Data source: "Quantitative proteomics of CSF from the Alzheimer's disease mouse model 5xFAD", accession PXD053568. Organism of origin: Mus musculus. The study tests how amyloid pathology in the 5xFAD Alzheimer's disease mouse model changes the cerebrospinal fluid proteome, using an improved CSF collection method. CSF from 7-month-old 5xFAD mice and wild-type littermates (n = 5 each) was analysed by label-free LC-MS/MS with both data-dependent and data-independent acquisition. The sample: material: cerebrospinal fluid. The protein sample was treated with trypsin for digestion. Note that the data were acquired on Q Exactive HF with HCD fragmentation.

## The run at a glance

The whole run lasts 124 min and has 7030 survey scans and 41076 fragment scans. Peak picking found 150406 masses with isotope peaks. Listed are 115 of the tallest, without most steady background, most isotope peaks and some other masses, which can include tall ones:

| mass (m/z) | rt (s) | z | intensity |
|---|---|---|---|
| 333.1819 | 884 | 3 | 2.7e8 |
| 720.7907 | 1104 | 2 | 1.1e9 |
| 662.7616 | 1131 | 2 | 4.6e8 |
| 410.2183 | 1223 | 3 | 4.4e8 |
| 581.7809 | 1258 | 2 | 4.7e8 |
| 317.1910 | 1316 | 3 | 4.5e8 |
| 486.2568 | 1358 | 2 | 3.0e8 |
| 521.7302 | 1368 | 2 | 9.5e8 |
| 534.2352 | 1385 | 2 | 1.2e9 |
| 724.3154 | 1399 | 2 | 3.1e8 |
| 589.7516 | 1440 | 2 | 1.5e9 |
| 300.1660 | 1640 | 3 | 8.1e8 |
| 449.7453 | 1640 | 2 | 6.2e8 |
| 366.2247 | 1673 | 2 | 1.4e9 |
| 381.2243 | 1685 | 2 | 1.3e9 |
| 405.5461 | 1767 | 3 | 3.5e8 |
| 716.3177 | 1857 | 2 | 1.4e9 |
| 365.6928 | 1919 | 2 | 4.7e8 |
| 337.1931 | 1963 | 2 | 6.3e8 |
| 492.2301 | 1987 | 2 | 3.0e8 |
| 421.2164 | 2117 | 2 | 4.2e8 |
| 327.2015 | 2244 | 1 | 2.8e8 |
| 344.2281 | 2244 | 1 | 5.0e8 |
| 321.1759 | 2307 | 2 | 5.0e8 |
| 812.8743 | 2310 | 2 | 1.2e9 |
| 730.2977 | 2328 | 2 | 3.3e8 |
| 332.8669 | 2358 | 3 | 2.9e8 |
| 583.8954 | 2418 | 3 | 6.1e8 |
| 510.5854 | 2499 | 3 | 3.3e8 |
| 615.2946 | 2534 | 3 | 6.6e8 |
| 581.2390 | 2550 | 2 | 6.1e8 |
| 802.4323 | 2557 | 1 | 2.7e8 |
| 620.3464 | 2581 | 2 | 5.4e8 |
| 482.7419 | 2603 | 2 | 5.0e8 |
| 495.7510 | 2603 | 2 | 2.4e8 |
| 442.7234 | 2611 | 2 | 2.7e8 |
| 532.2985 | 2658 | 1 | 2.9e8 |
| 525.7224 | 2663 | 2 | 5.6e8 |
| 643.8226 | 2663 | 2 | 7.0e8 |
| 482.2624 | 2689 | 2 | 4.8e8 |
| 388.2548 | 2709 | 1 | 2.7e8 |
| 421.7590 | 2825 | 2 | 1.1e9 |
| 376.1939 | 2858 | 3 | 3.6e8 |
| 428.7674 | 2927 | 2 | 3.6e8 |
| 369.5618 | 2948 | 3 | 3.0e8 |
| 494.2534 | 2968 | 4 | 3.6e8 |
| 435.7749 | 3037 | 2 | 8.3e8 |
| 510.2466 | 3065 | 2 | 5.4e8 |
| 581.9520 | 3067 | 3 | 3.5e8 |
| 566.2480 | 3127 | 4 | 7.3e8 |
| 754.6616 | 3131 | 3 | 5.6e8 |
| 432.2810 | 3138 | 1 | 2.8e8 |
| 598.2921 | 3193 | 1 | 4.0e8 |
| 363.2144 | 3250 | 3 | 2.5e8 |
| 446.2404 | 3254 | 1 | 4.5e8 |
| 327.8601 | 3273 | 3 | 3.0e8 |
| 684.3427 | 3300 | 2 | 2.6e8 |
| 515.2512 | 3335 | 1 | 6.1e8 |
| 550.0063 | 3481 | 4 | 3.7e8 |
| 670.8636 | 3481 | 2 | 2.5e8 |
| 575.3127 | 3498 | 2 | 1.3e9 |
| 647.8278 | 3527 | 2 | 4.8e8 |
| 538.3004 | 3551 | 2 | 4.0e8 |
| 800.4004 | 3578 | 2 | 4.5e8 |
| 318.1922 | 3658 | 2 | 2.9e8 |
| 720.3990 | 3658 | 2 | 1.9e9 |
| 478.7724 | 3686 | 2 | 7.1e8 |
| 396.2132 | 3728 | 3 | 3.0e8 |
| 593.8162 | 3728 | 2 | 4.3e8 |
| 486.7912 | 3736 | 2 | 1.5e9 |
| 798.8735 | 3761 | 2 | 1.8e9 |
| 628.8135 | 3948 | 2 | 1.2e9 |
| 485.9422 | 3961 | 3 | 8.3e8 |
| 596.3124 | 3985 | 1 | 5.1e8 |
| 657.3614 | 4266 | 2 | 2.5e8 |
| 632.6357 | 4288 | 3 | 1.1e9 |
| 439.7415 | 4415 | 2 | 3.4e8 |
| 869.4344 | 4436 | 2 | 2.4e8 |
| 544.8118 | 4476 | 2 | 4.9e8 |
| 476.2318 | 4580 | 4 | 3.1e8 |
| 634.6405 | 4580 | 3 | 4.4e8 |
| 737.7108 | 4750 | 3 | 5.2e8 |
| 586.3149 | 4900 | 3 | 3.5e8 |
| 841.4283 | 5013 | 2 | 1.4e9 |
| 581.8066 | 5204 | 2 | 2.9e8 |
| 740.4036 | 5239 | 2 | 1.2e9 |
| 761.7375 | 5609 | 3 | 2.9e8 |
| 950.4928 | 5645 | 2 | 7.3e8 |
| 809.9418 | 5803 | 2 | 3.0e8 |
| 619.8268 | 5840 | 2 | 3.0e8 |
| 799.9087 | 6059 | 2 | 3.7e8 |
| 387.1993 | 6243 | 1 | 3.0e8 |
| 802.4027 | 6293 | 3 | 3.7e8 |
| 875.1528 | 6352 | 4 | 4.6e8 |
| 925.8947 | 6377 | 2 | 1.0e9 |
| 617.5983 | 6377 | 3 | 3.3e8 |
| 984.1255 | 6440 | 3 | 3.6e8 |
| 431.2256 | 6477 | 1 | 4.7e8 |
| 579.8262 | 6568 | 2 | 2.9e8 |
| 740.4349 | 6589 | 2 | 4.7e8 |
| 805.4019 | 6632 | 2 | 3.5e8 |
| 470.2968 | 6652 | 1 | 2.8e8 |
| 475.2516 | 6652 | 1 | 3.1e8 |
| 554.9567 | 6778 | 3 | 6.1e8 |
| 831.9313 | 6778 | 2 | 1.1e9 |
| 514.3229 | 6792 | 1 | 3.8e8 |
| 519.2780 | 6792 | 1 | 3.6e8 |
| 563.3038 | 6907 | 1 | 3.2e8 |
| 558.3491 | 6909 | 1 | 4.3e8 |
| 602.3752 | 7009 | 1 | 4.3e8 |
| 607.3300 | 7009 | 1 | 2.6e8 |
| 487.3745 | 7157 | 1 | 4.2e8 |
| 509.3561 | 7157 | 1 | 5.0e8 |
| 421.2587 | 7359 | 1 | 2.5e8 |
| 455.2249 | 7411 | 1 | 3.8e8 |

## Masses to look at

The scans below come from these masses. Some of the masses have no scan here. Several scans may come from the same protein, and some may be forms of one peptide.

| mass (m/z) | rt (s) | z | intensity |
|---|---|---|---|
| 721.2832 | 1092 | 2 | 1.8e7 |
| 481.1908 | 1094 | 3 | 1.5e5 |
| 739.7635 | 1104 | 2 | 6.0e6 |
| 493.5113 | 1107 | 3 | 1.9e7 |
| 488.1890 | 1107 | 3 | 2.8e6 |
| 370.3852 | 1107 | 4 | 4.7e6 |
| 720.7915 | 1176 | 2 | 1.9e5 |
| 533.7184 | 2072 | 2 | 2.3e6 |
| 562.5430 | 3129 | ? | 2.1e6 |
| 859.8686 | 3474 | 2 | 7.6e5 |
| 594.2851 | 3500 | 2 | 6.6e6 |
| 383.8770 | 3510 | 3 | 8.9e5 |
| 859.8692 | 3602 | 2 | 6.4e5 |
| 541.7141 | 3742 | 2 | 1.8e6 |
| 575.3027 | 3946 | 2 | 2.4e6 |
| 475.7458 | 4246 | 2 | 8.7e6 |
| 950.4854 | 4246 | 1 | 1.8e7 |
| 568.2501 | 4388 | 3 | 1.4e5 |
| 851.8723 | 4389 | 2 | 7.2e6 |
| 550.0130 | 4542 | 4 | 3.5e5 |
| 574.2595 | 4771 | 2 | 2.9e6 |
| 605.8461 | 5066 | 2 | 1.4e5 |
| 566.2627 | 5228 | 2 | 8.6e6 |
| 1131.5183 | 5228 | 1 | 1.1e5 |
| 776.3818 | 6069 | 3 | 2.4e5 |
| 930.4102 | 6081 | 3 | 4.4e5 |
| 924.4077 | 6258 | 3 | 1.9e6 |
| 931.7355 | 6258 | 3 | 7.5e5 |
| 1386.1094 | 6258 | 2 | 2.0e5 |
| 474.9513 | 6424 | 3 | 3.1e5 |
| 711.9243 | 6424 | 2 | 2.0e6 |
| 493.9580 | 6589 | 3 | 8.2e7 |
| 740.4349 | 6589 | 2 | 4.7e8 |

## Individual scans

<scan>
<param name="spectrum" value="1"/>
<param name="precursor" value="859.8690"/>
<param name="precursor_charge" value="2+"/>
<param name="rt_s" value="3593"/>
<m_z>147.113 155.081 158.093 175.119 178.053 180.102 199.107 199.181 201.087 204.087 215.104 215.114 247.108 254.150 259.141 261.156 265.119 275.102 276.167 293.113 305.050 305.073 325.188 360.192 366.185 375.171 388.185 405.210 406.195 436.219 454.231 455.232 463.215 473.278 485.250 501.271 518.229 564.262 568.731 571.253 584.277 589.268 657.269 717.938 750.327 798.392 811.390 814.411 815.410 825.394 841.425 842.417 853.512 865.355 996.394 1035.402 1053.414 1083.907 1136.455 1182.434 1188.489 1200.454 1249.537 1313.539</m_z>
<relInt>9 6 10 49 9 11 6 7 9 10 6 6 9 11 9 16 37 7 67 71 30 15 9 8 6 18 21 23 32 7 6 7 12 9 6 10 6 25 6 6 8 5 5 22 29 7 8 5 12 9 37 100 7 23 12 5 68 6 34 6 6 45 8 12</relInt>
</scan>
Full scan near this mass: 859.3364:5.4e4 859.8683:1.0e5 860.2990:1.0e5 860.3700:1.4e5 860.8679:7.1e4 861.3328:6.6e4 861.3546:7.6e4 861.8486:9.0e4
Likeliest peptide: EYLIM(ox)GMDGETSDNK
P(correct): 0.99
Explained peaks:
- y1, 147.11
- y2, 261.16
- a2, 265.12
- b2-H2O, 275.10
- b2, 293.11
- b3-H2O, 388.19
- b3, 406.20
- y4, 463.22
- b4-H2O, 501.27
- y5, 564.26
- y12^2, 657.27
- y7, 750.33
- y8, 865.36
- y9, 996.39
- y10-H2O, 1035.40
- y10, 1053.41
- y11-CH4SO, 1136.46
- y11-H2O, 1182.43
- y11, 1200.45
- y12-CH4SO, 1249.54
- y12, 1313.54

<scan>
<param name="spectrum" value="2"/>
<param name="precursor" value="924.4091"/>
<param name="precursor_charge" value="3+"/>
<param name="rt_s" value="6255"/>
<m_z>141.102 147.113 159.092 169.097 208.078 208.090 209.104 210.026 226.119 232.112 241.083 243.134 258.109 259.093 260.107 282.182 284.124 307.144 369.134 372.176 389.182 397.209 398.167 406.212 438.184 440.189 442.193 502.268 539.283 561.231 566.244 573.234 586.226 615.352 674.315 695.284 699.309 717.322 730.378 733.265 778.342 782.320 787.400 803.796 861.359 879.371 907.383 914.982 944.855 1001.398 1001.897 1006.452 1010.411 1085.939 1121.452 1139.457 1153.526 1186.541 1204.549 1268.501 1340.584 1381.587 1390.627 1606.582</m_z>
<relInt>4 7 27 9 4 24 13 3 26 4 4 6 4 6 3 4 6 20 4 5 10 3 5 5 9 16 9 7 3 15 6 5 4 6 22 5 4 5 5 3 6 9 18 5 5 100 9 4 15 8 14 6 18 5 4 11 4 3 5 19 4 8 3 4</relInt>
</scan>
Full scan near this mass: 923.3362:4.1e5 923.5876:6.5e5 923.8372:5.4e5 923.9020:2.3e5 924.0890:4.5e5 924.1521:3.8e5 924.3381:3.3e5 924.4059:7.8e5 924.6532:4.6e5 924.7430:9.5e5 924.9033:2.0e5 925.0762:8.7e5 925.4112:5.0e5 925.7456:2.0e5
Likeliest peptide: GDPQYLLDSNTWIEEMPSEQMC(cam)K
P(correct): 0.99
Explained peaks:
- y1, 147.11
- immonium W, 159.09
- internal-PQ, 226.12
- internal-QM-CO, 232.11
- internal-EE-H2O, 241.08
- internal-IE, 243.13
- internal-EQ, 258.11
- internal-EE, 259.09
- internal-QM, 260.11
- y2, 307.14
- internal-IEE, 372.18
- internal-PQY, 389.18
- b4, 398.17
- y3, 438.18
- y7^2, 440.19
- internal-PSEQ, 442.19
- internal-PQYL, 502.27
- b5, 561.23
- y4, 566.24
- internal-PSEQM, 573.23
- internal-PQYLL, 615.35
- b6, 674.32
- y5, 695.28
- internal-PQYLLD, 730.38
- internal-PSEQMC(cam), 733.27
- y6, 782.32
- b7, 787.40
- y7-H2O, 861.36
- y7, 879.37
- y8, 1010.41
- y9-H2O, 1121.45
- y9, 1139.46
- b11-H2O, 1186.54
- b11, 1204.55
- y10, 1268.50
- y11, 1381.59
- b12, 1390.63

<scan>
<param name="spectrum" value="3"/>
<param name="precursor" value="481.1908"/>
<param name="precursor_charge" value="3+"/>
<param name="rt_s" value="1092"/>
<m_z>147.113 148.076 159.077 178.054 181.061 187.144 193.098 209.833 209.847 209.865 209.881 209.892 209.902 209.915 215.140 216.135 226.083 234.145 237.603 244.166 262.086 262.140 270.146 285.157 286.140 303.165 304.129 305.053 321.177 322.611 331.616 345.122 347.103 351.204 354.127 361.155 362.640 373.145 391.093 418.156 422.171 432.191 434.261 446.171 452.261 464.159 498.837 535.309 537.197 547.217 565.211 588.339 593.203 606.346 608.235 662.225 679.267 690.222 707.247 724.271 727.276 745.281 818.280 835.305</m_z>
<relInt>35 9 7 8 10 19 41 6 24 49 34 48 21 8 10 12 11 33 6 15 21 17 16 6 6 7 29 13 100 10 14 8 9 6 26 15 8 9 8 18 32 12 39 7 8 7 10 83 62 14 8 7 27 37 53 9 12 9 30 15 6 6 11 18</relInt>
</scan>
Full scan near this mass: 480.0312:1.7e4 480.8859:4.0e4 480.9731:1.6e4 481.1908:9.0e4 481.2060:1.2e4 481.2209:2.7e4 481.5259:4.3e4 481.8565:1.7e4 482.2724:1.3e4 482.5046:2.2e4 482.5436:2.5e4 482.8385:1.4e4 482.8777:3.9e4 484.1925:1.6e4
Likeliest peptide: TC(cam)VADESAAN(deam)C(cam)DK
P(correct): 0.99
Explained peaks:
- y1, 147.11
- b2, 262.09
- y2, 262.14
- internal-VAD, 286.14
- internal-AN(deam)C(cam), 347.10
- b3, 361.16
- internal-N(deam)C(cam)D, 391.09
- y3, 422.17
- b4, 432.19
- internal-C(cam)VAD, 446.17
- y4, 537.20
- b5, 547.22
- y5, 608.24
- y6, 679.27
- b7-H2O, 745.28

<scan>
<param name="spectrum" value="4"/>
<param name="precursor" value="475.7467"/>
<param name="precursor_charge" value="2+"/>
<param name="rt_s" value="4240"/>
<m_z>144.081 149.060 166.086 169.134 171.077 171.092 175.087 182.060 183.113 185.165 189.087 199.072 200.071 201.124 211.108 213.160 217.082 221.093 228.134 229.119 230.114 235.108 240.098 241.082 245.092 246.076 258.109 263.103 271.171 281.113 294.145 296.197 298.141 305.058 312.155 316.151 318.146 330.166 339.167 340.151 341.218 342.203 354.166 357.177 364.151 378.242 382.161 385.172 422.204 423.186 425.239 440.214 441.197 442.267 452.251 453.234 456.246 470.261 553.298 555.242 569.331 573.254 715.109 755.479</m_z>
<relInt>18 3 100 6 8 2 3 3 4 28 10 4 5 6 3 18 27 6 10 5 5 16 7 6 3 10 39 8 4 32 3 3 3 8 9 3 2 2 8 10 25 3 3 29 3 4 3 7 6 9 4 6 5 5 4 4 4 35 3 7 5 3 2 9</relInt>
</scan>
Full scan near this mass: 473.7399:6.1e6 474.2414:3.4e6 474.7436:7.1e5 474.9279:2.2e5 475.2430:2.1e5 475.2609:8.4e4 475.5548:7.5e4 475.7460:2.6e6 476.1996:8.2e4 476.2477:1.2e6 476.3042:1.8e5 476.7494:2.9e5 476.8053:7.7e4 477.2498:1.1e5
Likeliest peptide: LVQEVTDF
P(correct): 0.99
Explained peaks:
- y1, 166.09
- internal-VT-H2O, 183.11
- a2, 185.17
- internal-TD-CO, 189.09
- internal-TD-H2O, 199.07
- internal-VT, 201.12
- internal-EV-H2O, 211.11
- b2, 213.16
- internal-TD, 217.08
- internal-VQ, 228.13
- internal-EV, 229.12
- internal-QE-CO, 230.11
- internal-QE-H2O, 240.10
- internal-QE, 258.11
- y2-H2O, 263.10
- y2, 281.11
- internal-VTD-H2O, 298.14
- internal-EVT-H2O, 312.16
- internal-VTD, 316.15
- internal-EVT, 330.17
- internal-VQE-H2O, 339.17
- b3, 341.22
- internal-VQE, 357.18
- y3-H2O, 364.15
- y3, 382.16
- a4, 442.27
- b4-H2O, 452.25
- b4-NH3, 453.23
- internal-VQEV, 456.25
- b4, 470.26
- b5, 569.33

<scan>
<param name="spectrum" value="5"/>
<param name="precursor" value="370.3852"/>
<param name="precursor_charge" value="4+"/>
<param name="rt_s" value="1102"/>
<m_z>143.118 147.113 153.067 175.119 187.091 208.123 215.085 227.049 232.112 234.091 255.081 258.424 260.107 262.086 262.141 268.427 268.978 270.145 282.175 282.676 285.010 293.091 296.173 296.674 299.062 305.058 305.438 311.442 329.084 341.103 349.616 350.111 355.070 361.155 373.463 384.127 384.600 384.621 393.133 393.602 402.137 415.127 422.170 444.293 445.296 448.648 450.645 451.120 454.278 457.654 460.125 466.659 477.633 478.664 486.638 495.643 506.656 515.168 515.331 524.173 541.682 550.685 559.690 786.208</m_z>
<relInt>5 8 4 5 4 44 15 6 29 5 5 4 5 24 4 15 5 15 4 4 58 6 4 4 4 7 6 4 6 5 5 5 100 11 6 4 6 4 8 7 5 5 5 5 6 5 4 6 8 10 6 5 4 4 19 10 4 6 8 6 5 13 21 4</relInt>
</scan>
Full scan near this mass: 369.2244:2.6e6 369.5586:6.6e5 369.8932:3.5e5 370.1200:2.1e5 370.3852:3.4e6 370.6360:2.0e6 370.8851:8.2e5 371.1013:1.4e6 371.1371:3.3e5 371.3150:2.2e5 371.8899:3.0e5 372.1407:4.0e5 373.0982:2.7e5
Compared with scan 3, this peptide measures about 36.96 Da heavier. Recurring here: scan 3's b2, b3, y1, y2 and y3.
Likeliest peptide: TC(cam)VADESAANC(cam)DK and a calcium ion in place of two protons (+37.947 Da), position not fixed by the fragments
P(correct): 0.90
Explained peaks:
- y1, 147.11
- a2, 234.09
- b2, 262.09
- y2, 262.14
- b3, 361.16
- y3, 422.17
- y8-H2O^2, 457.65
- y8^2, 466.66
- y9-H2O^2, 515.17
- y9^2, 524.17
- y10-H2O^2, 550.69
- y10^2, 559.69

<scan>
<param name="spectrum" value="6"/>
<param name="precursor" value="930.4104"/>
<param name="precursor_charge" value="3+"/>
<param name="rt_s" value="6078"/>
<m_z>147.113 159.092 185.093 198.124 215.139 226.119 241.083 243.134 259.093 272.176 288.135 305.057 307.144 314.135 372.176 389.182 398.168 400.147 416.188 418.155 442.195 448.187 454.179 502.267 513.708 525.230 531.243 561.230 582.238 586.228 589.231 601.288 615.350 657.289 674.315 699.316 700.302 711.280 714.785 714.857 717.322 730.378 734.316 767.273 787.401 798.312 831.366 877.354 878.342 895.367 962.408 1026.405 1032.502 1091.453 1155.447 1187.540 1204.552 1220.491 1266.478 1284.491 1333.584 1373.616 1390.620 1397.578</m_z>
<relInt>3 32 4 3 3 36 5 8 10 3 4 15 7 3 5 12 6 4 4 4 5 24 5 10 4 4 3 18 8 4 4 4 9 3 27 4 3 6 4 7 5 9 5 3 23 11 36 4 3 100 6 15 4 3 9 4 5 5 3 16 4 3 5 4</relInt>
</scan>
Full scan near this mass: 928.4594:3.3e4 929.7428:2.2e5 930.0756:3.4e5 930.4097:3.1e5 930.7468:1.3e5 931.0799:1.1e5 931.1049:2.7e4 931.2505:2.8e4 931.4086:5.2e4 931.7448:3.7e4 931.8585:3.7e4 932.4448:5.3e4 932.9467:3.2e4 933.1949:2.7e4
Likeliest peptide: GDPQYLLDSNTWIEEMPSEQM(ox)C(cam)K as its M+2 isotope
P(correct): 0.99
Explained peaks:
- y1, 147.11
- immonium W, 159.09
- internal-PS, 185.09
- internal-PQ-CO, 198.12
- internal-IE-CO, 215.14
- internal-PQ, 226.12
- internal-EE-H2O, 241.08
- internal-IE, 243.13
- internal-EE, 259.09
- internal-TW, 288.14
- y2, 307.14
- internal-PSE, 314.14
- internal-IEE, 372.18
- internal-PQY, 389.18
- b4, 398.17
- y7-CH4SO^2, 416.19
- internal-DSNT, 418.16
- internal-PSEQ, 442.20
- y7^2, 448.19
- y3, 454.18
- internal-PQYL, 502.27
- y8^2, 513.71
- b5, 561.23
- y4, 582.24
- internal-PSEQM(ox), 589.23
- internal-PQYLL, 615.35
- b6-NH3, 657.29
- b6, 674.32
- y5, 711.28
- internal-PQYLLD, 730.38
- y6-CH4SO, 734.32
- b7, 787.40
- y6, 798.31
- y7-CH4SO, 831.37
- y7-H2O, 877.35
- y7-NH3, 878.34
- y7, 895.37
- y8-CH4SO, 962.41
- y8, 1026.41
- y9-CH4SO, 1091.45
- y9, 1155.45
- b11, 1204.55
- y10-CH4SO, 1220.49
- y10-H2O, 1266.48
- y10, 1284.49
- y11-CH4SO, 1333.58
- b12, 1390.62
- y11, 1397.58

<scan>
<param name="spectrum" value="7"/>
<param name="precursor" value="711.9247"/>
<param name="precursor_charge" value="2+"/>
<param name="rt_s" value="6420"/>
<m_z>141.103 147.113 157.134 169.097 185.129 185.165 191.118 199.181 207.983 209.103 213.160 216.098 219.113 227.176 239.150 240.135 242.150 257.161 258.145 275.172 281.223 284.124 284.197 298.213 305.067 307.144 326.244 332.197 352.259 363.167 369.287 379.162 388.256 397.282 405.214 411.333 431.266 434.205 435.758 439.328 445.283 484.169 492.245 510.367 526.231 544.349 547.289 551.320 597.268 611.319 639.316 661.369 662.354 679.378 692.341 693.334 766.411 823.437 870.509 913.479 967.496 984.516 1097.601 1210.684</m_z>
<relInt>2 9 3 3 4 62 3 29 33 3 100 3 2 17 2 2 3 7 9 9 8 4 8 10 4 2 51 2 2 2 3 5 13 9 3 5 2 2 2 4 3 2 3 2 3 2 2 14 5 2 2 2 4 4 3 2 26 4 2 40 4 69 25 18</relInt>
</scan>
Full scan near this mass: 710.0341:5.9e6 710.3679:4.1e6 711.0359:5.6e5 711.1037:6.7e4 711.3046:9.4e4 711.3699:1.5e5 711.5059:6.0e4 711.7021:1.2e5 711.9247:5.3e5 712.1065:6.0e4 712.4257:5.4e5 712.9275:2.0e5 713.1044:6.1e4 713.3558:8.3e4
Likeliest peptide: LVLIAFSQYLQK
P(correct): 0.99
Explained peaks:
- y1, 147.11
- internal-IA-CO, 157.13
- internal-IA, 185.13
- a2, 185.17
- internal-AF-CO, 191.12
- internal-LI-CO, 199.18
- b2, 213.16
- internal-SQ, 216.10
- internal-AF, 219.11
- internal-LI, 227.18
- internal-LQ, 242.15
- y2-H2O, 257.16
- y2-NH3, 258.15
- y2, 275.17
- internal-LIA, 298.21
- b3, 326.24
- internal-IAF, 332.20
- internal-FSQ, 363.17
- internal-SQY, 379.16
- y3, 388.26
- internal-VLIA, 397.28
- internal-QYL, 405.21
- a4, 411.33
- internal-AFSQ, 434.21
- b4, 439.33
- internal-LIAF, 445.28
- internal-SQYL, 492.25
- b5, 510.37
- internal-FSQY, 526.23
- y4, 551.32
- y5-NH3, 662.35
- y5, 679.38
- y6, 766.41
- y7, 913.48
- y8-NH3, 967.50
- y8, 984.52
- y9, 1097.60
- y10, 1210.68

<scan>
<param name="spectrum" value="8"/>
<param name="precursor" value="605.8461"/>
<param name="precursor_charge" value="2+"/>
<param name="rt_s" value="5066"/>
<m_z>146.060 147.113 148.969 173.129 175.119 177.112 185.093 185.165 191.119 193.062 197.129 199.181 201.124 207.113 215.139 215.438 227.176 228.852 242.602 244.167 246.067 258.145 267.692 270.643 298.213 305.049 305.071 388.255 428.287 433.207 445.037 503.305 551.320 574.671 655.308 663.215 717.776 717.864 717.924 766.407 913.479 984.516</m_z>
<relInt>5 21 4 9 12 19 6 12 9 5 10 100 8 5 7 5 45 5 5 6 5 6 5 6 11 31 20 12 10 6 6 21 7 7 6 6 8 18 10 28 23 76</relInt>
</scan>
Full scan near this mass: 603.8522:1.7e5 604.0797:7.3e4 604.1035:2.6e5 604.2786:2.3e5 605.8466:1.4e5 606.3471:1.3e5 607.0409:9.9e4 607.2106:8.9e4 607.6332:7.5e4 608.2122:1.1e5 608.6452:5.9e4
Relative to scan 7, the neutral mass is about 212.16 Da lighter. The peaks in common include scan 7's y1, y3, y4, y6, y7 and y8. Moved by the same mass: scan 7's b4 to 227.18 (b2 here), b5 to 298.21 (b3 here).
Likeliest peptide: LIAFSQYLQK
P(correct): 0.99
Explained peaks:
- y1, 147.11
- a2, 199.18
- b2, 227.18
- y2-NH3, 258.15
- b3, 298.21
- y3, 388.26
- y4, 551.32
- y6, 766.41
- y7, 913.48
- y8, 984.52

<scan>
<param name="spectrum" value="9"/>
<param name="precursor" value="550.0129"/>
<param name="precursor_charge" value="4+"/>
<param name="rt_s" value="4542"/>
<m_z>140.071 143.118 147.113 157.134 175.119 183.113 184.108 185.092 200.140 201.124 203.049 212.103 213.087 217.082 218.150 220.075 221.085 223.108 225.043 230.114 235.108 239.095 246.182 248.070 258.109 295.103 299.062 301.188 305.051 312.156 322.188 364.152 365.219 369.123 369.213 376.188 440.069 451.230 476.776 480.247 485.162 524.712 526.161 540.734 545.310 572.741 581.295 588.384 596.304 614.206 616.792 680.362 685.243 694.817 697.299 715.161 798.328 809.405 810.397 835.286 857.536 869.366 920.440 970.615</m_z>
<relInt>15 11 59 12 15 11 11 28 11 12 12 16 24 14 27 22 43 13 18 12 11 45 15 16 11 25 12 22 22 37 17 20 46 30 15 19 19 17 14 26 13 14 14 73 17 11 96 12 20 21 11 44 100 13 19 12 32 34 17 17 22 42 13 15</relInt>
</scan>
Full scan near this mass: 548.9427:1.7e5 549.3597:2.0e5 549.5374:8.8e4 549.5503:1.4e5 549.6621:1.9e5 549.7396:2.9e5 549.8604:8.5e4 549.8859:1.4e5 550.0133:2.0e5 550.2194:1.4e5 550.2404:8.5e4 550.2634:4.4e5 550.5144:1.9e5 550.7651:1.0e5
Likeliest peptide: C(cam)SYDEHAK(cam)LVQEVTDFAK
P(correct): 0.30
Other candidates: C(cam)SYDEH(cam)AKLVQEVTDFAK 0.30; C(cam)SYDE(cam)HAKLVQEVTDFAK 0.05
Explained peaks, assuming the first:
- y1, 147.11
- y3^2, 183.11
- y2-H2O, 200.14
- y2-NH3, 201.12
- y2, 218.15
- a2, 220.08
- b2, 248.07
- internal-TDF, 364.15
- y3, 365.22
- y4, 480.25
- b8^2, 524.71
- b4, 526.16
- b9-NH3^2, 572.74
- y5, 581.30
- y15^3, 596.30
- y6, 680.36
- b11^2, 694.82
- y7, 809.41
- y8-NH3, 920.44

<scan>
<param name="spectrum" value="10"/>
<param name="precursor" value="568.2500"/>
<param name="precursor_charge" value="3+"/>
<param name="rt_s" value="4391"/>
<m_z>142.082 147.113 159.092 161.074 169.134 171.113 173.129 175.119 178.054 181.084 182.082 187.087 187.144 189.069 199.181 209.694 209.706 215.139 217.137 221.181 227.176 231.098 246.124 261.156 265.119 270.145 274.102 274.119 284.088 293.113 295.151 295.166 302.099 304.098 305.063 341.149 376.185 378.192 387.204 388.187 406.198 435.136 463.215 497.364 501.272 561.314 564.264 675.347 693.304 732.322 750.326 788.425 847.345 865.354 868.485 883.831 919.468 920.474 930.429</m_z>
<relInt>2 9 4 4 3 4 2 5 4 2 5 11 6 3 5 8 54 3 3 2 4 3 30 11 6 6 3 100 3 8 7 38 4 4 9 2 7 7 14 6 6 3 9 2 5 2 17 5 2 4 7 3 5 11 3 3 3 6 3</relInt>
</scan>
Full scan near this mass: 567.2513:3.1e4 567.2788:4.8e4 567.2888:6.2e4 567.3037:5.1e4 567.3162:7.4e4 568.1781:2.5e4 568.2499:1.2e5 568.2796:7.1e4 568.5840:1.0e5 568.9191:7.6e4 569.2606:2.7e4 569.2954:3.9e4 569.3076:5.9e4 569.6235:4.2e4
Relative to scan 1, the neutral mass is about 16.00 Da lighter. Shared peaks include scan 1's b2, b3, y1, y2, y4, y5, y7 and y8.
Likeliest peptide: EYLIMGMDGETSDNK
P(correct): 0.99
Explained peaks:
- y1, 147.11
- internal-MG-CO, 161.07
- internal-MG, 189.07
- internal-LI-CO, 199.18
- internal-LI, 227.18
- internal-ET, 231.10
- y2, 261.16
- a2, 265.12
- y5-NH3^2, 274.12
- internal-DGE-H2O, 284.09
- b2, 293.11
- internal-DGE, 302.10
- internal-GMD, 304.10
- y3, 376.19
- b3-H2O, 388.19
- b3, 406.20
- internal-MGMD, 435.14
- y4, 463.22
- b4-H2O, 501.27
- y5, 564.26
- y6, 693.30
- y7-H2O, 732.32
- y7, 750.33
- y8-H2O, 847.35
- y8, 865.35

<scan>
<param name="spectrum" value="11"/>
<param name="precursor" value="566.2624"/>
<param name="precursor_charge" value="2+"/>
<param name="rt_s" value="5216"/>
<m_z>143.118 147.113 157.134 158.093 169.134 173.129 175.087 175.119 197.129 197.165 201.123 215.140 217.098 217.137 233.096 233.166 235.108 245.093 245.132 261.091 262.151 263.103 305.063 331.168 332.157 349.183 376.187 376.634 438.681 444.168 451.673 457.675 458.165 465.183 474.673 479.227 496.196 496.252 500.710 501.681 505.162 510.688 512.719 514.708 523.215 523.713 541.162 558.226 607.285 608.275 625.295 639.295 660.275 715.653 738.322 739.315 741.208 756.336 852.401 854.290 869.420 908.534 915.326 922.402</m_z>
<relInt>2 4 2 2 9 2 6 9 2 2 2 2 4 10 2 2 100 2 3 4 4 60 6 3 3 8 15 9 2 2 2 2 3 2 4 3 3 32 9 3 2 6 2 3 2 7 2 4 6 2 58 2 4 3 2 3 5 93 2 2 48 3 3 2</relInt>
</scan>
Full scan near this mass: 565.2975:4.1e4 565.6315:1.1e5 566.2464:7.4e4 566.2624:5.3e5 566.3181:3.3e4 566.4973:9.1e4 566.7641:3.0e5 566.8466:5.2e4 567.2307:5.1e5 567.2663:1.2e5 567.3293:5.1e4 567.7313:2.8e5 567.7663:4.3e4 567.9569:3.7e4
Likeliest peptide: DFLMEFSSR
P(correct): 0.99
Explained peaks:
- y1-NH3, 158.09
- y1, 175.12
- internal-LM-CO, 217.14
- internal-ME-CO, 233.10
- a2, 235.11
- b2-H2O, 245.09
- internal-LM, 245.13
- internal-ME, 261.09
- y2, 262.15
- b2, 263.10
- y3-NH3, 332.16
- y3, 349.18
- b3, 376.19
- y4-NH3, 479.23
- y4, 496.25
- y5-H2O, 607.29
- y5, 625.30
- y6-H2O, 738.32
- y6-NH3, 739.32
- y6, 756.34
- y7-NH3, 852.40
- y7, 869.42

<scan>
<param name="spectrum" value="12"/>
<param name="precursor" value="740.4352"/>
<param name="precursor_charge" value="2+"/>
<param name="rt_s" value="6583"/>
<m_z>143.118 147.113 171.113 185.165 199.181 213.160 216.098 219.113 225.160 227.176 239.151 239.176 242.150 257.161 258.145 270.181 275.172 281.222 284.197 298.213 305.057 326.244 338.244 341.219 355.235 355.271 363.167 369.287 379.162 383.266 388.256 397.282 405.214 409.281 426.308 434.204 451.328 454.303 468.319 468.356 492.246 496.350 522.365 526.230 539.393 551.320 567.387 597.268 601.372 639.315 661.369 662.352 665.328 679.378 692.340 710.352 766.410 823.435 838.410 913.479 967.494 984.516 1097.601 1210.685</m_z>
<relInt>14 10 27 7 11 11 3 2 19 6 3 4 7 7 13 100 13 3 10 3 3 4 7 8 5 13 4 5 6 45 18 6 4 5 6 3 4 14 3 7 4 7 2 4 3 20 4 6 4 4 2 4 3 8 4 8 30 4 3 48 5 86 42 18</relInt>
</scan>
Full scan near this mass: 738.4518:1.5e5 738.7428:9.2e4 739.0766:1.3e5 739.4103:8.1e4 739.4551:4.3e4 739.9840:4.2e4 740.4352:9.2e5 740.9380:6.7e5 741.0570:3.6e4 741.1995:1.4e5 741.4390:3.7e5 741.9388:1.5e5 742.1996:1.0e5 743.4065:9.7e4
Compared with scan 7, the neutral mass is about 57.02 Da heavier. Shared peaks include that scan's y3, y4, y5, y6, y7, y8, y9 and y10. Moved by the same mass: scan 7's b2 to 270.18 (b3 here), b3 to 383.27 (b4 here), b4 to 496.35 (b5 here), b5 to 567.39 (b6 here).
Likeliest peptide: GLVLIAFSQYLQK
P(correct): 0.99
Explained peaks:
- a2, 143.12
- y1, 147.11
- b2, 171.11
- internal-LV-CO, 185.17
- internal-LI-CO, 199.18
- internal-LV, 213.16
- internal-SQ, 216.10
- internal-AF, 219.11
- internal-LI, 227.18
- internal-LQ, 242.15
- y2-H2O, 257.16
- y2-NH3, 258.15
- b3, 270.18
- y2, 275.17
- internal-LIA, 298.21
- internal-LVL, 326.24
- a4, 355.27
- internal-FSQ, 363.17
- internal-SQY, 379.16
- b4, 383.27
- y3, 388.26
- internal-VLIA, 397.28
- internal-QYL, 405.21
- internal-AFSQ, 434.20
- a5, 468.36
- internal-SQYL, 492.25
- b5, 496.35
- internal-FSQY, 526.23
- a6, 539.39
- y4, 551.32
- b6, 567.39
- y5-NH3, 662.35
- y5, 679.38
- y6, 766.41
- y7, 913.48
- y8-NH3, 967.49
- y8, 984.52
- y9, 1097.60
- y10, 1210.69

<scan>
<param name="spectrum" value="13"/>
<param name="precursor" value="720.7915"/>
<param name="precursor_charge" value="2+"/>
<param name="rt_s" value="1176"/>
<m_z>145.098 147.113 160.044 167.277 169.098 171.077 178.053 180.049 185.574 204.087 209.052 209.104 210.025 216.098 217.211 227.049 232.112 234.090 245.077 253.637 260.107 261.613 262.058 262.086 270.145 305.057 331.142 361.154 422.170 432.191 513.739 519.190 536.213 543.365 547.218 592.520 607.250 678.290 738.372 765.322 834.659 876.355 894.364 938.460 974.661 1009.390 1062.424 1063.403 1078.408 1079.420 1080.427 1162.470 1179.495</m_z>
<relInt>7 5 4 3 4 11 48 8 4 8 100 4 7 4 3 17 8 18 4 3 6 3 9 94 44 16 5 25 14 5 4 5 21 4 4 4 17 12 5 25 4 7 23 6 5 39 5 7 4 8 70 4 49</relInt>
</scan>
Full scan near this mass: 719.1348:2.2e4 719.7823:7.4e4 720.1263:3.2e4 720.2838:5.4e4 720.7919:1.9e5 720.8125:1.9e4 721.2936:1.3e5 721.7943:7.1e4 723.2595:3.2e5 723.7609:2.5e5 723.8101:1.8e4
Relative to scan 3, the neutral mass is about 0.98 Da lighter. The peaks in common include scan 3's b2, b3, b4, b5, y1 and y3. Moved by the same mass: scan 3's y4 to 536.21, y5 to 607.25, y6 to 678.29.
Likeliest peptide: TC(cam)VADESAANC(cam)DK
P(correct): 0.99
Explained peaks:
- y1, 147.11
- internal-C(cam)V-CO, 232.11
- a2, 234.09
- internal-DE, 245.08
- internal-C(cam)V, 260.11
- b2, 262.09
- internal-C(cam)VA, 331.14
- b3, 361.15
- y3, 422.17
- b4, 432.19
- y4-NH3, 519.19
- y4, 536.21
- b5, 547.22
- y5, 607.25
- y6, 678.29
- y7, 765.32
- y8-H2O, 876.36
- y8, 894.36
- y9, 1009.39
- y10-H2O, 1062.42
- y10-NH3, 1063.40
- y10, 1080.43
- y11-NH3, 1162.47
- y11, 1179.50

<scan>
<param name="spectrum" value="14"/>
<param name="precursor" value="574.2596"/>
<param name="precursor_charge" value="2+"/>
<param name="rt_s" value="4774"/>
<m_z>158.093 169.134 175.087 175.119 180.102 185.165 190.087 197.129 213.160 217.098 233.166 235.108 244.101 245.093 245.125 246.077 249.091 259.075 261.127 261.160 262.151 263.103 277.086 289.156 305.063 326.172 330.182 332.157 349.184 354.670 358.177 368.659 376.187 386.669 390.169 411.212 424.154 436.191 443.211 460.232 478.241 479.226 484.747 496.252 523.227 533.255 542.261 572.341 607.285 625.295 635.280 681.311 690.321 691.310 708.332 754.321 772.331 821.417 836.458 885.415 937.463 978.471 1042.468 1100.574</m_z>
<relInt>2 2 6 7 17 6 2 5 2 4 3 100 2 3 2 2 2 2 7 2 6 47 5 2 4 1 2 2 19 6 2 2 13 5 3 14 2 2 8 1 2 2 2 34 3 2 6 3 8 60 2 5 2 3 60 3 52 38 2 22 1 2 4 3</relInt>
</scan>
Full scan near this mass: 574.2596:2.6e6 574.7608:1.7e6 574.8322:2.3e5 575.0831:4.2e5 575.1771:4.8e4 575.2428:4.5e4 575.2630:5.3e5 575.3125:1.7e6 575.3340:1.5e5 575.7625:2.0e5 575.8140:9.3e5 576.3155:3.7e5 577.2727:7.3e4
Relative to scan 11, this peptide measures about 15.99 Da heavier. The peaks in common include that scan's b2, b3, y1, y2, y3, y4 and y5. Moved by the same mass: scan 11's y6 to 772.33, y7 to 885.42.
Likeliest peptide: DFLM(ox)EFSSR
P(correct): 0.99
Explained peaks:
- y1-NH3, 158.09
- y1, 175.12
- internal-FL-CO, 233.17
- a2, 235.11
- b2-H2O, 245.09
- y2-NH3, 245.13
- internal-M(ox)E-CO, 249.09
- internal-M(ox)E-H2O, 259.08
- internal-LM(ox), 261.13
- internal-FL, 261.16
- y2, 262.15
- b2, 263.10
- internal-M(ox)E, 277.09
- y3-NH3, 332.16
- y3, 349.18
- y6-CH4SO^2, 354.67
- b3-H2O, 358.18
- b3, 376.19
- y6^2, 386.67
- internal-LM(ox)E, 390.17
- y7-CH4SO^2, 411.21
- internal-M(ox)EF, 424.15
- y7^2, 443.21
- y4-H2O, 478.24
- y4-NH3, 479.23
- y4, 496.25
- b4, 523.23
- p-CH4SO^2, 542.26
- y5-H2O, 607.29
- y5, 625.30
- y6-CH4SO, 708.33
- y6-H2O, 754.32
- y6, 772.33
- y7-CH4SO, 821.42
- y7, 885.42

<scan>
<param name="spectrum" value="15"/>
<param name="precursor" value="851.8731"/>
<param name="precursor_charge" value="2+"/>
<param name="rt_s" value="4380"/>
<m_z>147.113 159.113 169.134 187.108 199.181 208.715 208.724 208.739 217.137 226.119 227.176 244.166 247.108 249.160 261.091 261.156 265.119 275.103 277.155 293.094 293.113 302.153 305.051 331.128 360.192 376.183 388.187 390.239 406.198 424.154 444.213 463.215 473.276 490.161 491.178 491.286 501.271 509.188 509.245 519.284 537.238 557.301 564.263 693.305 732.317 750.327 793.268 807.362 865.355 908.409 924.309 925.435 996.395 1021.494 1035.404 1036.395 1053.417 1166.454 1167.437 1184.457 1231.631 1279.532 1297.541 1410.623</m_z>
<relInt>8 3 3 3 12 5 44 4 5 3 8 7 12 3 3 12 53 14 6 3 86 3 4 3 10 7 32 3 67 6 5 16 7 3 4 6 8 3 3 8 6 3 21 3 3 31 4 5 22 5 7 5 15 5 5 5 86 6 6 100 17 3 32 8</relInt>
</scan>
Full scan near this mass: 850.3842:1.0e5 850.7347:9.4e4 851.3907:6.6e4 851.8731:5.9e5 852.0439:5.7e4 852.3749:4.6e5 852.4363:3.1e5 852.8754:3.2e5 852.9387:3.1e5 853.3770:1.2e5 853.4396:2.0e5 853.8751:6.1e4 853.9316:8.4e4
Same neutral mass as scan 10, at another charge and at about the same time. The peaks in common include that scan's y1, y2, y3, y4, y5, y6, y7 and y8.
Likeliest peptide: EYLIMGMDGETSDNK
P(correct): 0.99
Explained peaks:
- y1, 147.11
- internal-LI-CO, 199.18
- internal-LI, 227.18
- internal-YL-CO, 249.16
- y2, 261.16
- a2, 265.12
- b2-H2O, 275.10
- internal-YL, 277.16
- b2, 293.11
- internal-IMG, 302.15
- y3, 376.18
- b3-H2O, 388.19
- internal-YLI, 390.24
- b3, 406.20
- y4, 463.22
- a4, 491.29
- b4-H2O, 501.27
- b4, 519.28
- y5, 564.26
- y6, 693.31
- y7-H2O, 732.32
- y7, 750.33
- y8, 865.36
- y9, 996.40
- y10-H2O, 1035.40
- y10-NH3, 1036.40
- y10, 1053.42
- y11-H2O, 1166.45
- y11-NH3, 1167.44
- y11, 1184.46
- y12-H2O, 1279.53
- y12, 1297.54
- y13, 1410.62

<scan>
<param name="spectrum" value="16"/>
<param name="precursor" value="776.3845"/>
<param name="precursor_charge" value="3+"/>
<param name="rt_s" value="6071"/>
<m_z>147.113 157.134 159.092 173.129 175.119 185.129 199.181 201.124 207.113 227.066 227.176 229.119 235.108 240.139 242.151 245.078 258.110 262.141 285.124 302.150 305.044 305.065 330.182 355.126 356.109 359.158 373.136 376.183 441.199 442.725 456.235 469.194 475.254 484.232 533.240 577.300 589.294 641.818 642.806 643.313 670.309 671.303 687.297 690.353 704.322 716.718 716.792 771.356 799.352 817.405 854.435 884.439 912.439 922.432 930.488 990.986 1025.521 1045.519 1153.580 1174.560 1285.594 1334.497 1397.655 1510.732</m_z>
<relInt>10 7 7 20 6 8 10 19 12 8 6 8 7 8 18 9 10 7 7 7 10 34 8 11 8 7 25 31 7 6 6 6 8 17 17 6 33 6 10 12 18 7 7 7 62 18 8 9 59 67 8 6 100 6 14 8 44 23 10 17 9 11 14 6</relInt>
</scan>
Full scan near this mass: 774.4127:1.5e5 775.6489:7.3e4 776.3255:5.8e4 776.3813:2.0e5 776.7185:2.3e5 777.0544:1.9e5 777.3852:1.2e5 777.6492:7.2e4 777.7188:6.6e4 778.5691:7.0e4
Likeliest peptide: AFQHWEIIQEDILDNVNDK
P(correct): 0.99
Explained peaks:
- y1, 147.11
- immonium W, 159.09
- internal-II-CO, 199.18
- internal-DI-CO, 201.12
- internal-ED-H2O, 227.07
- internal-II, 227.18
- internal-DI, 229.12
- internal-IQ, 242.15
- internal-ED, 245.08
- internal-QE, 258.11
- y2, 262.14
- internal-QED-H2O, 355.13
- y3-NH3, 359.16
- internal-QED, 373.14
- y3, 376.18
- a4, 456.24
- y4, 475.25
- b4, 484.23
- b9^2, 577.30
- y5, 589.29
- b10^2, 641.82
- y11-H2O^2, 642.81
- y11-H2O^2 iso1, 643.31
- b5, 670.31
- y6-NH3, 687.30
- y6, 704.32
- a6, 771.36
- b6, 799.35
- y7, 817.41
- a7, 884.44
- b7, 912.44
- y8, 930.49
- y16^2, 990.99
- b8, 1025.52
- y9, 1045.52
- b9, 1153.58
- y10, 1174.56
- y11-NH3, 1285.59
- b11, 1397.66
- b12, 1510.73

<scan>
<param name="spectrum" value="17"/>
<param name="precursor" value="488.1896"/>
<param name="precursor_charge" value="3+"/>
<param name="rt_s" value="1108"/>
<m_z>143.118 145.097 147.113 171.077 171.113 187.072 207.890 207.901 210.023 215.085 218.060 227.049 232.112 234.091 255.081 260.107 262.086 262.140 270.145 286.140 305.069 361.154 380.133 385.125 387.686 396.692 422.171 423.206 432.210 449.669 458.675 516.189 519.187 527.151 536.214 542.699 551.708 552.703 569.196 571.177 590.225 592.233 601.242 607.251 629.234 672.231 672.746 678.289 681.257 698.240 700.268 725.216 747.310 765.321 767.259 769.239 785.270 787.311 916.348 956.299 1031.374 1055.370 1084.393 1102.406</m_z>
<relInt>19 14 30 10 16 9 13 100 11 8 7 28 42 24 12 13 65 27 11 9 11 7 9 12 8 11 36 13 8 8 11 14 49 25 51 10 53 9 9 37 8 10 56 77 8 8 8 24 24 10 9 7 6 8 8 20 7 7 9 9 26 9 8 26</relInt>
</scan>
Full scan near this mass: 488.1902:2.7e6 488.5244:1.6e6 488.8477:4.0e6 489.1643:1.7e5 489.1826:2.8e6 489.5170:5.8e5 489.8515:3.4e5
Against scan 13, this peptide measures about 21.98 Da heavier. Shared peaks include scan 13's b2, b3, y1, y3, y4, y5, y6 and y7. Shifted by that mass: that scan's y8 to 916.35, y9 to 1031.37, y10 to 1102.41.
Likeliest peptide: TC(cam)VADESAANC(cam)DK + a sodium ion in place of a proton (+21.982 Da) (site open)
P(correct): 0.90
Explained peaks:
- internal-VA-CO, 143.12
- y1, 147.11
- internal-VA, 171.11
- internal-AD, 187.07
- internal-C(cam)V-CO, 232.11
- a2, 234.09
- internal-C(cam)V, 260.11
- b2, 262.09
- y2, 262.14
- internal-VAD, 286.14
- b3, 361.15
- y3, 422.17
- y8-H2O^2, 449.67
- y8^2, 458.68
- y9^2, 516.19
- y4-NH3, 519.19
- y4, 536.21
- y10-H2O^2, 542.70
- y10^2, 551.71
- y5-NH3, 590.23
- y11-H2O^2, 592.23
- y11^2, 601.24
- y5, 607.25
- y12-NH3^2, 672.75
- y6, 678.29
- y12^2, 681.26
- b6, 698.24
- y7-H2O, 747.31
- y7, 765.32
- b7-H2O, 767.26
- b7, 785.27
- y8, 916.35
- y9, 1031.37
- y10-H2O, 1084.39
- y10, 1102.41

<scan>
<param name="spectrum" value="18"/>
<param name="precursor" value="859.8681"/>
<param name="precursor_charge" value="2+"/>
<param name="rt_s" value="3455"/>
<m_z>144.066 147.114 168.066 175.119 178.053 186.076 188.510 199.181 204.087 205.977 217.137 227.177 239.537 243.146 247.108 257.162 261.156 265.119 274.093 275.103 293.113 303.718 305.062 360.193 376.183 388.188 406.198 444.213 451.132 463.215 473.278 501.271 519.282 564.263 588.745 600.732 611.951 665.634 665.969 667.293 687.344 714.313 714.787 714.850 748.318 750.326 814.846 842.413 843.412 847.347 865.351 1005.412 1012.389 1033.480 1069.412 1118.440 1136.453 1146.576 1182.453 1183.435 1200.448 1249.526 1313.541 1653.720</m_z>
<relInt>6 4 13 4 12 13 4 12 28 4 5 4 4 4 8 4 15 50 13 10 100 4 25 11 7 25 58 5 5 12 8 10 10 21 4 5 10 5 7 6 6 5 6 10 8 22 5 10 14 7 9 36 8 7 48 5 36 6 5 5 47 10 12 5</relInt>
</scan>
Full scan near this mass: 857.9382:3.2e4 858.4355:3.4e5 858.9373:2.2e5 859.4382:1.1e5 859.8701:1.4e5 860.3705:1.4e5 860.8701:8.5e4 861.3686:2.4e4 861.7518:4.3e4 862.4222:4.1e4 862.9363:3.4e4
Same precursor as scan 1, but 2 min earlier. A modification may sit on another residue here, which would move the fragments between the two sites. The peaks in common include scan 1's y1, y2, y4, y5, y7, y8, y11 and y12.
Likeliest peptide: EYLIMGM(ox)DGETSDNK
P(correct): 0.99
Explained peaks:
- y1, 147.11
- internal-LI-CO, 199.18
- internal-LI, 227.18
- y2-H2O, 243.15
- y2, 261.16
- a2, 265.12
- b2-H2O, 275.10
- b2, 293.11
- y3, 376.18
- b3-H2O, 388.19
- b3, 406.20
- internal-MGM(ox)D, 451.13
- y4, 463.22
- b4-H2O, 501.27
- b4, 519.28
- y5, 564.26
- y11^2, 600.73
- y7, 750.33
- y8-H2O, 847.35
- y8, 865.35
- y10-CH4SO, 1005.41
- y9, 1012.39
- y10, 1069.41
- y11-CH4SO, 1136.45
- y11-NH3, 1183.44
- y11, 1200.45
- y12, 1313.54

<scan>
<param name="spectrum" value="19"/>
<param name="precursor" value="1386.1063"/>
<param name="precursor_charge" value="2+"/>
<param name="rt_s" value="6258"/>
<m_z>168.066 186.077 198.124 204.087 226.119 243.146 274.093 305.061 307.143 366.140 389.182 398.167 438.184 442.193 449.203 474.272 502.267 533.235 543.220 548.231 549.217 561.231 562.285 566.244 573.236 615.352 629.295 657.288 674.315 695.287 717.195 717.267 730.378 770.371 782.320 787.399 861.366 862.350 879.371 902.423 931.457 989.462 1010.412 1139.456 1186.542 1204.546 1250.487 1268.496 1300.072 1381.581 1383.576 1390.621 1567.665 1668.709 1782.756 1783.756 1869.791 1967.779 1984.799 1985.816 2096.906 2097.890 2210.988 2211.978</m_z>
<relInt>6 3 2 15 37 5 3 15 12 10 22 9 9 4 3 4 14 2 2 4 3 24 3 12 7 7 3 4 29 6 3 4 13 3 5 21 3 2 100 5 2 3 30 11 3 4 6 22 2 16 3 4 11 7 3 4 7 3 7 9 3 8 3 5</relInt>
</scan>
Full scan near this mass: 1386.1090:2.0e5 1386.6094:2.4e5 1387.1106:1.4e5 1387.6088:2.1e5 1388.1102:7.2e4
Same neutral mass as scan 2, in a different charge state and at about the same time. The peaks in common include scan 2's y4, y5, y6, y7, y8, y9, y10 and y11.
Likeliest peptide: GDPQYLLDSNTWIEEMPSEQMC(cam)K
P(correct): 0.99
Explained peaks:
- internal-PQ-CO, 198.12
- internal-PQ, 226.12
- y2, 307.14
- internal-PQY, 389.18
- b4, 398.17
- y3, 438.18
- internal-PSEQ, 442.19
- internal-PQYL, 502.27
- a5, 533.24
- b5-H2O, 543.22
- y4-H2O, 548.23
- y4-NH3, 549.22
- b5, 561.23
- y4, 566.24
- internal-PSEQM, 573.24
- internal-PQYLL, 615.35
- b6-NH3, 657.29
- b6, 674.32
- y5, 695.29
- internal-PQYLLD, 730.38
- b7-NH3, 770.37
- y6, 782.32
- b7, 787.40
- y7-H2O, 861.37
- y7-NH3, 862.35
- y7, 879.37
- b8, 902.42
- b9, 989.46
- y8, 1010.41
- y9, 1139.46
- b11-H2O, 1186.54
- b11, 1204.55
- y10-H2O, 1250.49
- y10, 1268.50
- y21^2, 1300.07
- y11, 1381.58
- b12, 1390.62
- y12, 1567.67
- y13, 1668.71
- y14, 1782.76
- y14 iso1, 1783.76
- y15, 1869.79
- y16-NH3, 1967.78
- y16, 1984.80
- y16 iso1, 1985.82
- y17, 2097.89
- y18, 2210.99
- y18 iso1, 2211.98

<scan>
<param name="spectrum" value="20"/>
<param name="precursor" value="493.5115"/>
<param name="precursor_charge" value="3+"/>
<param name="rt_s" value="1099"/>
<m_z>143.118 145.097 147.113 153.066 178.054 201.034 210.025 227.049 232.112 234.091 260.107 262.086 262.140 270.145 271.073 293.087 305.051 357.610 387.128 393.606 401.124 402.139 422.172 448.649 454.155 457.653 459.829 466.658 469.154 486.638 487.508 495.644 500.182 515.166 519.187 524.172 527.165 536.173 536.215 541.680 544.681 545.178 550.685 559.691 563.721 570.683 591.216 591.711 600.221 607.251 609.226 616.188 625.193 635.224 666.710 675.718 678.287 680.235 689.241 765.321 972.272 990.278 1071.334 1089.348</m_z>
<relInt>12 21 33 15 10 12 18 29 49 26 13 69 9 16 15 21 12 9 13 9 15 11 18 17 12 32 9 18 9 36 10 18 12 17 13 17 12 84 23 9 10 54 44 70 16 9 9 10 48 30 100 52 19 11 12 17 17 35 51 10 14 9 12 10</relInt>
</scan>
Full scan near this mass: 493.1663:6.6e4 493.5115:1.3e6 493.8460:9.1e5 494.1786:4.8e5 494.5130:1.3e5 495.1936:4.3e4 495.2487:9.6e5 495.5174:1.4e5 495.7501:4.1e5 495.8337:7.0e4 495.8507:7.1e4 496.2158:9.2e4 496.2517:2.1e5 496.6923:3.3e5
The same neutral mass as scan 5, in a different charge state and at about the same time. Recurring here: that scan's b2, y1, y2, y3, y8^2, y9^2 and y10^2.
Likeliest peptide: TC(cam)VADESAANC(cam)DK with a calcium ion in place of two protons (+37.947 Da); the site is not settled
P(correct): 0.90
Explained peaks:
- y1, 147.11
- internal-C(cam)V-CO, 232.11
- a2, 234.09
- internal-C(cam)V, 260.11
- b2, 262.09
- y2, 262.14
- y3, 422.17
- y8-H2O^2, 457.65
- y12^3, 459.83
- y8^2, 466.66
- p-H2O^3, 487.51
- y9-H2O^2, 515.17
- y4-NH3, 519.19
- y9^2, 524.17
- y4, 536.22
- y10-H2O^2, 550.69
- y10^2, 559.69
- y11-H2O^2, 600.22
- y5, 607.25
- y11^2, 609.23
- y6, 678.29
- y12-H2O^2, 680.24
- y12^2, 689.24
- y7, 765.32

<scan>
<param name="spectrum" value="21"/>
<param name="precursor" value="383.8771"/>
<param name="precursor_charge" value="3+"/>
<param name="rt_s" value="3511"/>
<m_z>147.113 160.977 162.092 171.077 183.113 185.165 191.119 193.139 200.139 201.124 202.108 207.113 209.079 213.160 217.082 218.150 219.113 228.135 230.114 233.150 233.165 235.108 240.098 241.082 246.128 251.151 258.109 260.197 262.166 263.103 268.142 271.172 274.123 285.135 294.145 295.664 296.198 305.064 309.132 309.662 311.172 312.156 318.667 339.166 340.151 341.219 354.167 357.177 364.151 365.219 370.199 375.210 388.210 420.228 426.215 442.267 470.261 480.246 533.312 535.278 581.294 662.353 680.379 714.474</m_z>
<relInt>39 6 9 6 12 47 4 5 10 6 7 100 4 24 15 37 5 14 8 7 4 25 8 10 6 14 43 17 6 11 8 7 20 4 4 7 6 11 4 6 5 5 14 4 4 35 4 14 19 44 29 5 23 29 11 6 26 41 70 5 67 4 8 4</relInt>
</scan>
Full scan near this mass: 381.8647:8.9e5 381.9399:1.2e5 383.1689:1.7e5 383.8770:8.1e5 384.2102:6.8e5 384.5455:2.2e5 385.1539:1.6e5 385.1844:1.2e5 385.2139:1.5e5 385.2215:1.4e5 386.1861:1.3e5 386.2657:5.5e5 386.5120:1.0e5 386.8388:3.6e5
Compared with scan 4, this peptide measures about 199.13 Da heavier. The peaks in common include scan 4's b2, b3 and b4. Moved by the same mass: that scan's y1 to 365.22 (y3 here), y2 to 480.25 (y4 here), y3 to 581.29 (y5 here).
Likeliest peptide: LVQEVTDFAK
P(correct): 0.99
Explained peaks:
- y1, 147.11
- y3^2, 183.11
- a2, 185.17
- y2-H2O, 200.14
- y2-NH3, 201.12
- b2, 213.16
- y2, 218.15
- internal-VQE-H2O, 339.17
- b3, 341.22
- internal-VQE, 357.18
- internal-TDF, 364.15
- y3, 365.22
- a4, 442.27
- b4, 470.26
- y4, 480.25
- y5, 581.29
- y6-H2O, 662.35

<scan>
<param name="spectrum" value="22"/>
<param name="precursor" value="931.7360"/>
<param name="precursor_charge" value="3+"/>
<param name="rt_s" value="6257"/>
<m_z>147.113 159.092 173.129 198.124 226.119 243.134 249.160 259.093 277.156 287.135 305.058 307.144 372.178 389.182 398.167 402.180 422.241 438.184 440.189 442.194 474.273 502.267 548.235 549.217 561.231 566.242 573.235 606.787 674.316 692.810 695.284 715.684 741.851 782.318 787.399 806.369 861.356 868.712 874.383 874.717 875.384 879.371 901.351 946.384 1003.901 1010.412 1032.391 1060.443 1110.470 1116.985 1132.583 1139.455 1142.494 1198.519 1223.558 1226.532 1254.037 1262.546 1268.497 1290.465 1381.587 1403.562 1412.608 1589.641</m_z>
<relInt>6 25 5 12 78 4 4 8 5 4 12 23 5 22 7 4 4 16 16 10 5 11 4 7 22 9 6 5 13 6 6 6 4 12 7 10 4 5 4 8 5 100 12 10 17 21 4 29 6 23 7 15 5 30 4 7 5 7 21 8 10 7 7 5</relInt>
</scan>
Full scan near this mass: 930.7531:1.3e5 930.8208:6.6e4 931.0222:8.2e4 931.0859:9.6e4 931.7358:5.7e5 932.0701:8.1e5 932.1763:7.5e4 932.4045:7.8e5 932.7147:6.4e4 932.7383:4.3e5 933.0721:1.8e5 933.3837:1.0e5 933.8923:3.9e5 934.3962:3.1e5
Likeliest peptide: unidentified

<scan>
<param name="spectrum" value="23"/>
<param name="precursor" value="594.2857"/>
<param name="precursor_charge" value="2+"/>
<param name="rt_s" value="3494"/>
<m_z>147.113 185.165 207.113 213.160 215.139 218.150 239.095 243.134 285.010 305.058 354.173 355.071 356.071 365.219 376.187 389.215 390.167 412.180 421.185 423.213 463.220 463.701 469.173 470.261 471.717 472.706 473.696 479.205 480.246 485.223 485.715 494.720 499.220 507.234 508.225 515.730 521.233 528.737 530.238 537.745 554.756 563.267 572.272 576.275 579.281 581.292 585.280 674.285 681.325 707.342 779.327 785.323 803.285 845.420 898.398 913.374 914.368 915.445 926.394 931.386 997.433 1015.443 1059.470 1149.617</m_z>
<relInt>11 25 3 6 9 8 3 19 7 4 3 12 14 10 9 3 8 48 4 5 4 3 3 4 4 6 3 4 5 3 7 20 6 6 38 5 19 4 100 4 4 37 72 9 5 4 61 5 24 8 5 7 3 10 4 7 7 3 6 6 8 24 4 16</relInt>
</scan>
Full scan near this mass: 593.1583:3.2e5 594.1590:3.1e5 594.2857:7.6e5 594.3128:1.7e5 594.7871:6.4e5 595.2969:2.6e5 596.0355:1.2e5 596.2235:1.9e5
Compared with scan 21, this peptide measures about 37.95 Da heavier. Shared peaks include scan 21's b2, y1, y2, y3, y4 and y5.
Likeliest peptide: LVQEVTDFAK with a calcium ion in place of two protons (+37.947 Da); the site is not settled
P(correct): 0.75
Explained peaks:
- y1, 147.11
- a2, 185.17
- b2, 213.16
- y2, 218.15
- y3, 365.22
- y4-NH3, 463.22
- y8-H2O^2, 479.21
- y4, 480.25
- y9-H2O^2, 528.74
- y9^2, 537.75
- y5, 581.29
- p-H2O^2, 585.28

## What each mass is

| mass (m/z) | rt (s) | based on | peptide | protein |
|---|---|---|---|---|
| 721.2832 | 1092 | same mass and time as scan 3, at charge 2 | TC(cam)VADESAAN(deam)C(cam)DK | Alb |
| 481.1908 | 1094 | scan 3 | TC(cam)VADESAAN(deam)C(cam)DK | Alb |
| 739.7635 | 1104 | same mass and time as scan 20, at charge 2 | TC(cam)VADESAANC(cam)DK, carrying a calcium ion in place of two protons (+37.947 Da) at an undetermined site | Alb |
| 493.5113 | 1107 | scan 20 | TC(cam)VADESAANC(cam)DK plus a calcium ion in place of two protons (+37.947 Da), site not determined | Alb |
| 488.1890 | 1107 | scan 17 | TC(cam)VADESAANC(cam)DK plus a sodium ion in place of a proton (+21.982 Da), site not determined | Alb |
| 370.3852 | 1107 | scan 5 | TC(cam)VADESAANC(cam)DK with a calcium ion in place of two protons (+37.947 Da) (unlocalised) | Alb |
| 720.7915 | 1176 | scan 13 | TC(cam)VADESAANC(cam)DK | Alb |
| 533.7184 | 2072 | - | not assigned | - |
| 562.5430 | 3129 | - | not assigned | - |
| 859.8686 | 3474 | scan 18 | EYLIMGM(ox)DGETSDNK | C4b (or a close relative) |
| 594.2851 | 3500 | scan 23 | LVQEVTDFAK with a calcium ion in place of two protons (+37.947 Da) (unlocalised) (uncertain) | Alb, if the peptide is right |
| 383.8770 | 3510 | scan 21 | LVQEVTDFAK | Alb |
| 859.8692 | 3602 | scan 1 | EYLIM(ox)GMDGETSDNK | C4b (or a close relative) |
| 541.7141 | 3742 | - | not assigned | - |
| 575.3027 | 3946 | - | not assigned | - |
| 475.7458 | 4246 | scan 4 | LVQEVTDF | Alb |
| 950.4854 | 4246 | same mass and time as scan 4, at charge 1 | LVQEVTDF | Alb |
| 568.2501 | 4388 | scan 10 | EYLIMGMDGETSDNK | C4b (or a close relative) |
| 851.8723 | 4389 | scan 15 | EYLIMGMDGETSDNK | C4b (or a close relative) |
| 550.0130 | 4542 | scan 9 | C(cam)SYDEHAK(cam)LVQEVTDFAK (only a guess) | Alb, if the peptide is right |
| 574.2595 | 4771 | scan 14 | DFLM(ox)EFSSR | C4b (or a close relative) |
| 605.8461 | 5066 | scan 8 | LIAFSQYLQK | Alb |
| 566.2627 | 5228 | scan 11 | DFLMEFSSR | C4b (or a close relative) |
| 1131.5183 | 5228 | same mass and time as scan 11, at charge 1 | DFLMEFSSR | C4b (or a close relative) |
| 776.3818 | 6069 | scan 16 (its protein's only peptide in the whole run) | AFQHWEIIQEDILDNVNDK | Nts (rests on one peptide) |
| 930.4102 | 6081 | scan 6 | GDPQYLLDSNTWIEEMPSEQM(ox)C(cam)K as its M+2 isotope | C4b (or a close relative) |
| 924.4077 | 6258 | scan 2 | GDPQYLLDSNTWIEEMPSEQMC(cam)K | C4b (or a close relative) |
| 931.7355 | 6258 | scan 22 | not assigned | - |
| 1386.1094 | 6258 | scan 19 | GDPQYLLDSNTWIEEMPSEQMC(cam)K | C4b (or a close relative) |
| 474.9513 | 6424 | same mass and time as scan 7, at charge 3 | LVLIAFSQYLQK | Alb |
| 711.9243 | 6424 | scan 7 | LVLIAFSQYLQK | Alb |
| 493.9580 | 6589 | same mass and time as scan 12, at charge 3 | GLVLIAFSQYLQK | Alb |
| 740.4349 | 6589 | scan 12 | GLVLIAFSQYLQK | Alb |

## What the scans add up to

- Scans 1, 2, 6, 10, 11, 14, 15, 18 and 19: 3 peptides of Complement C4-B (C4b, P01029). These scans cover residues 1676-1713 and 1726-1734 of its 1738 residues. Each could also come from a close relative.
- Scans 3, 4, 5, 7, 8, 12, 13, 17, 20 and 21: 6 peptides of Albumin (Alb, P07724). These scans cover residues 45-57 and 66-88 of its 608 residues. Scans 9 and 23 may belong here too.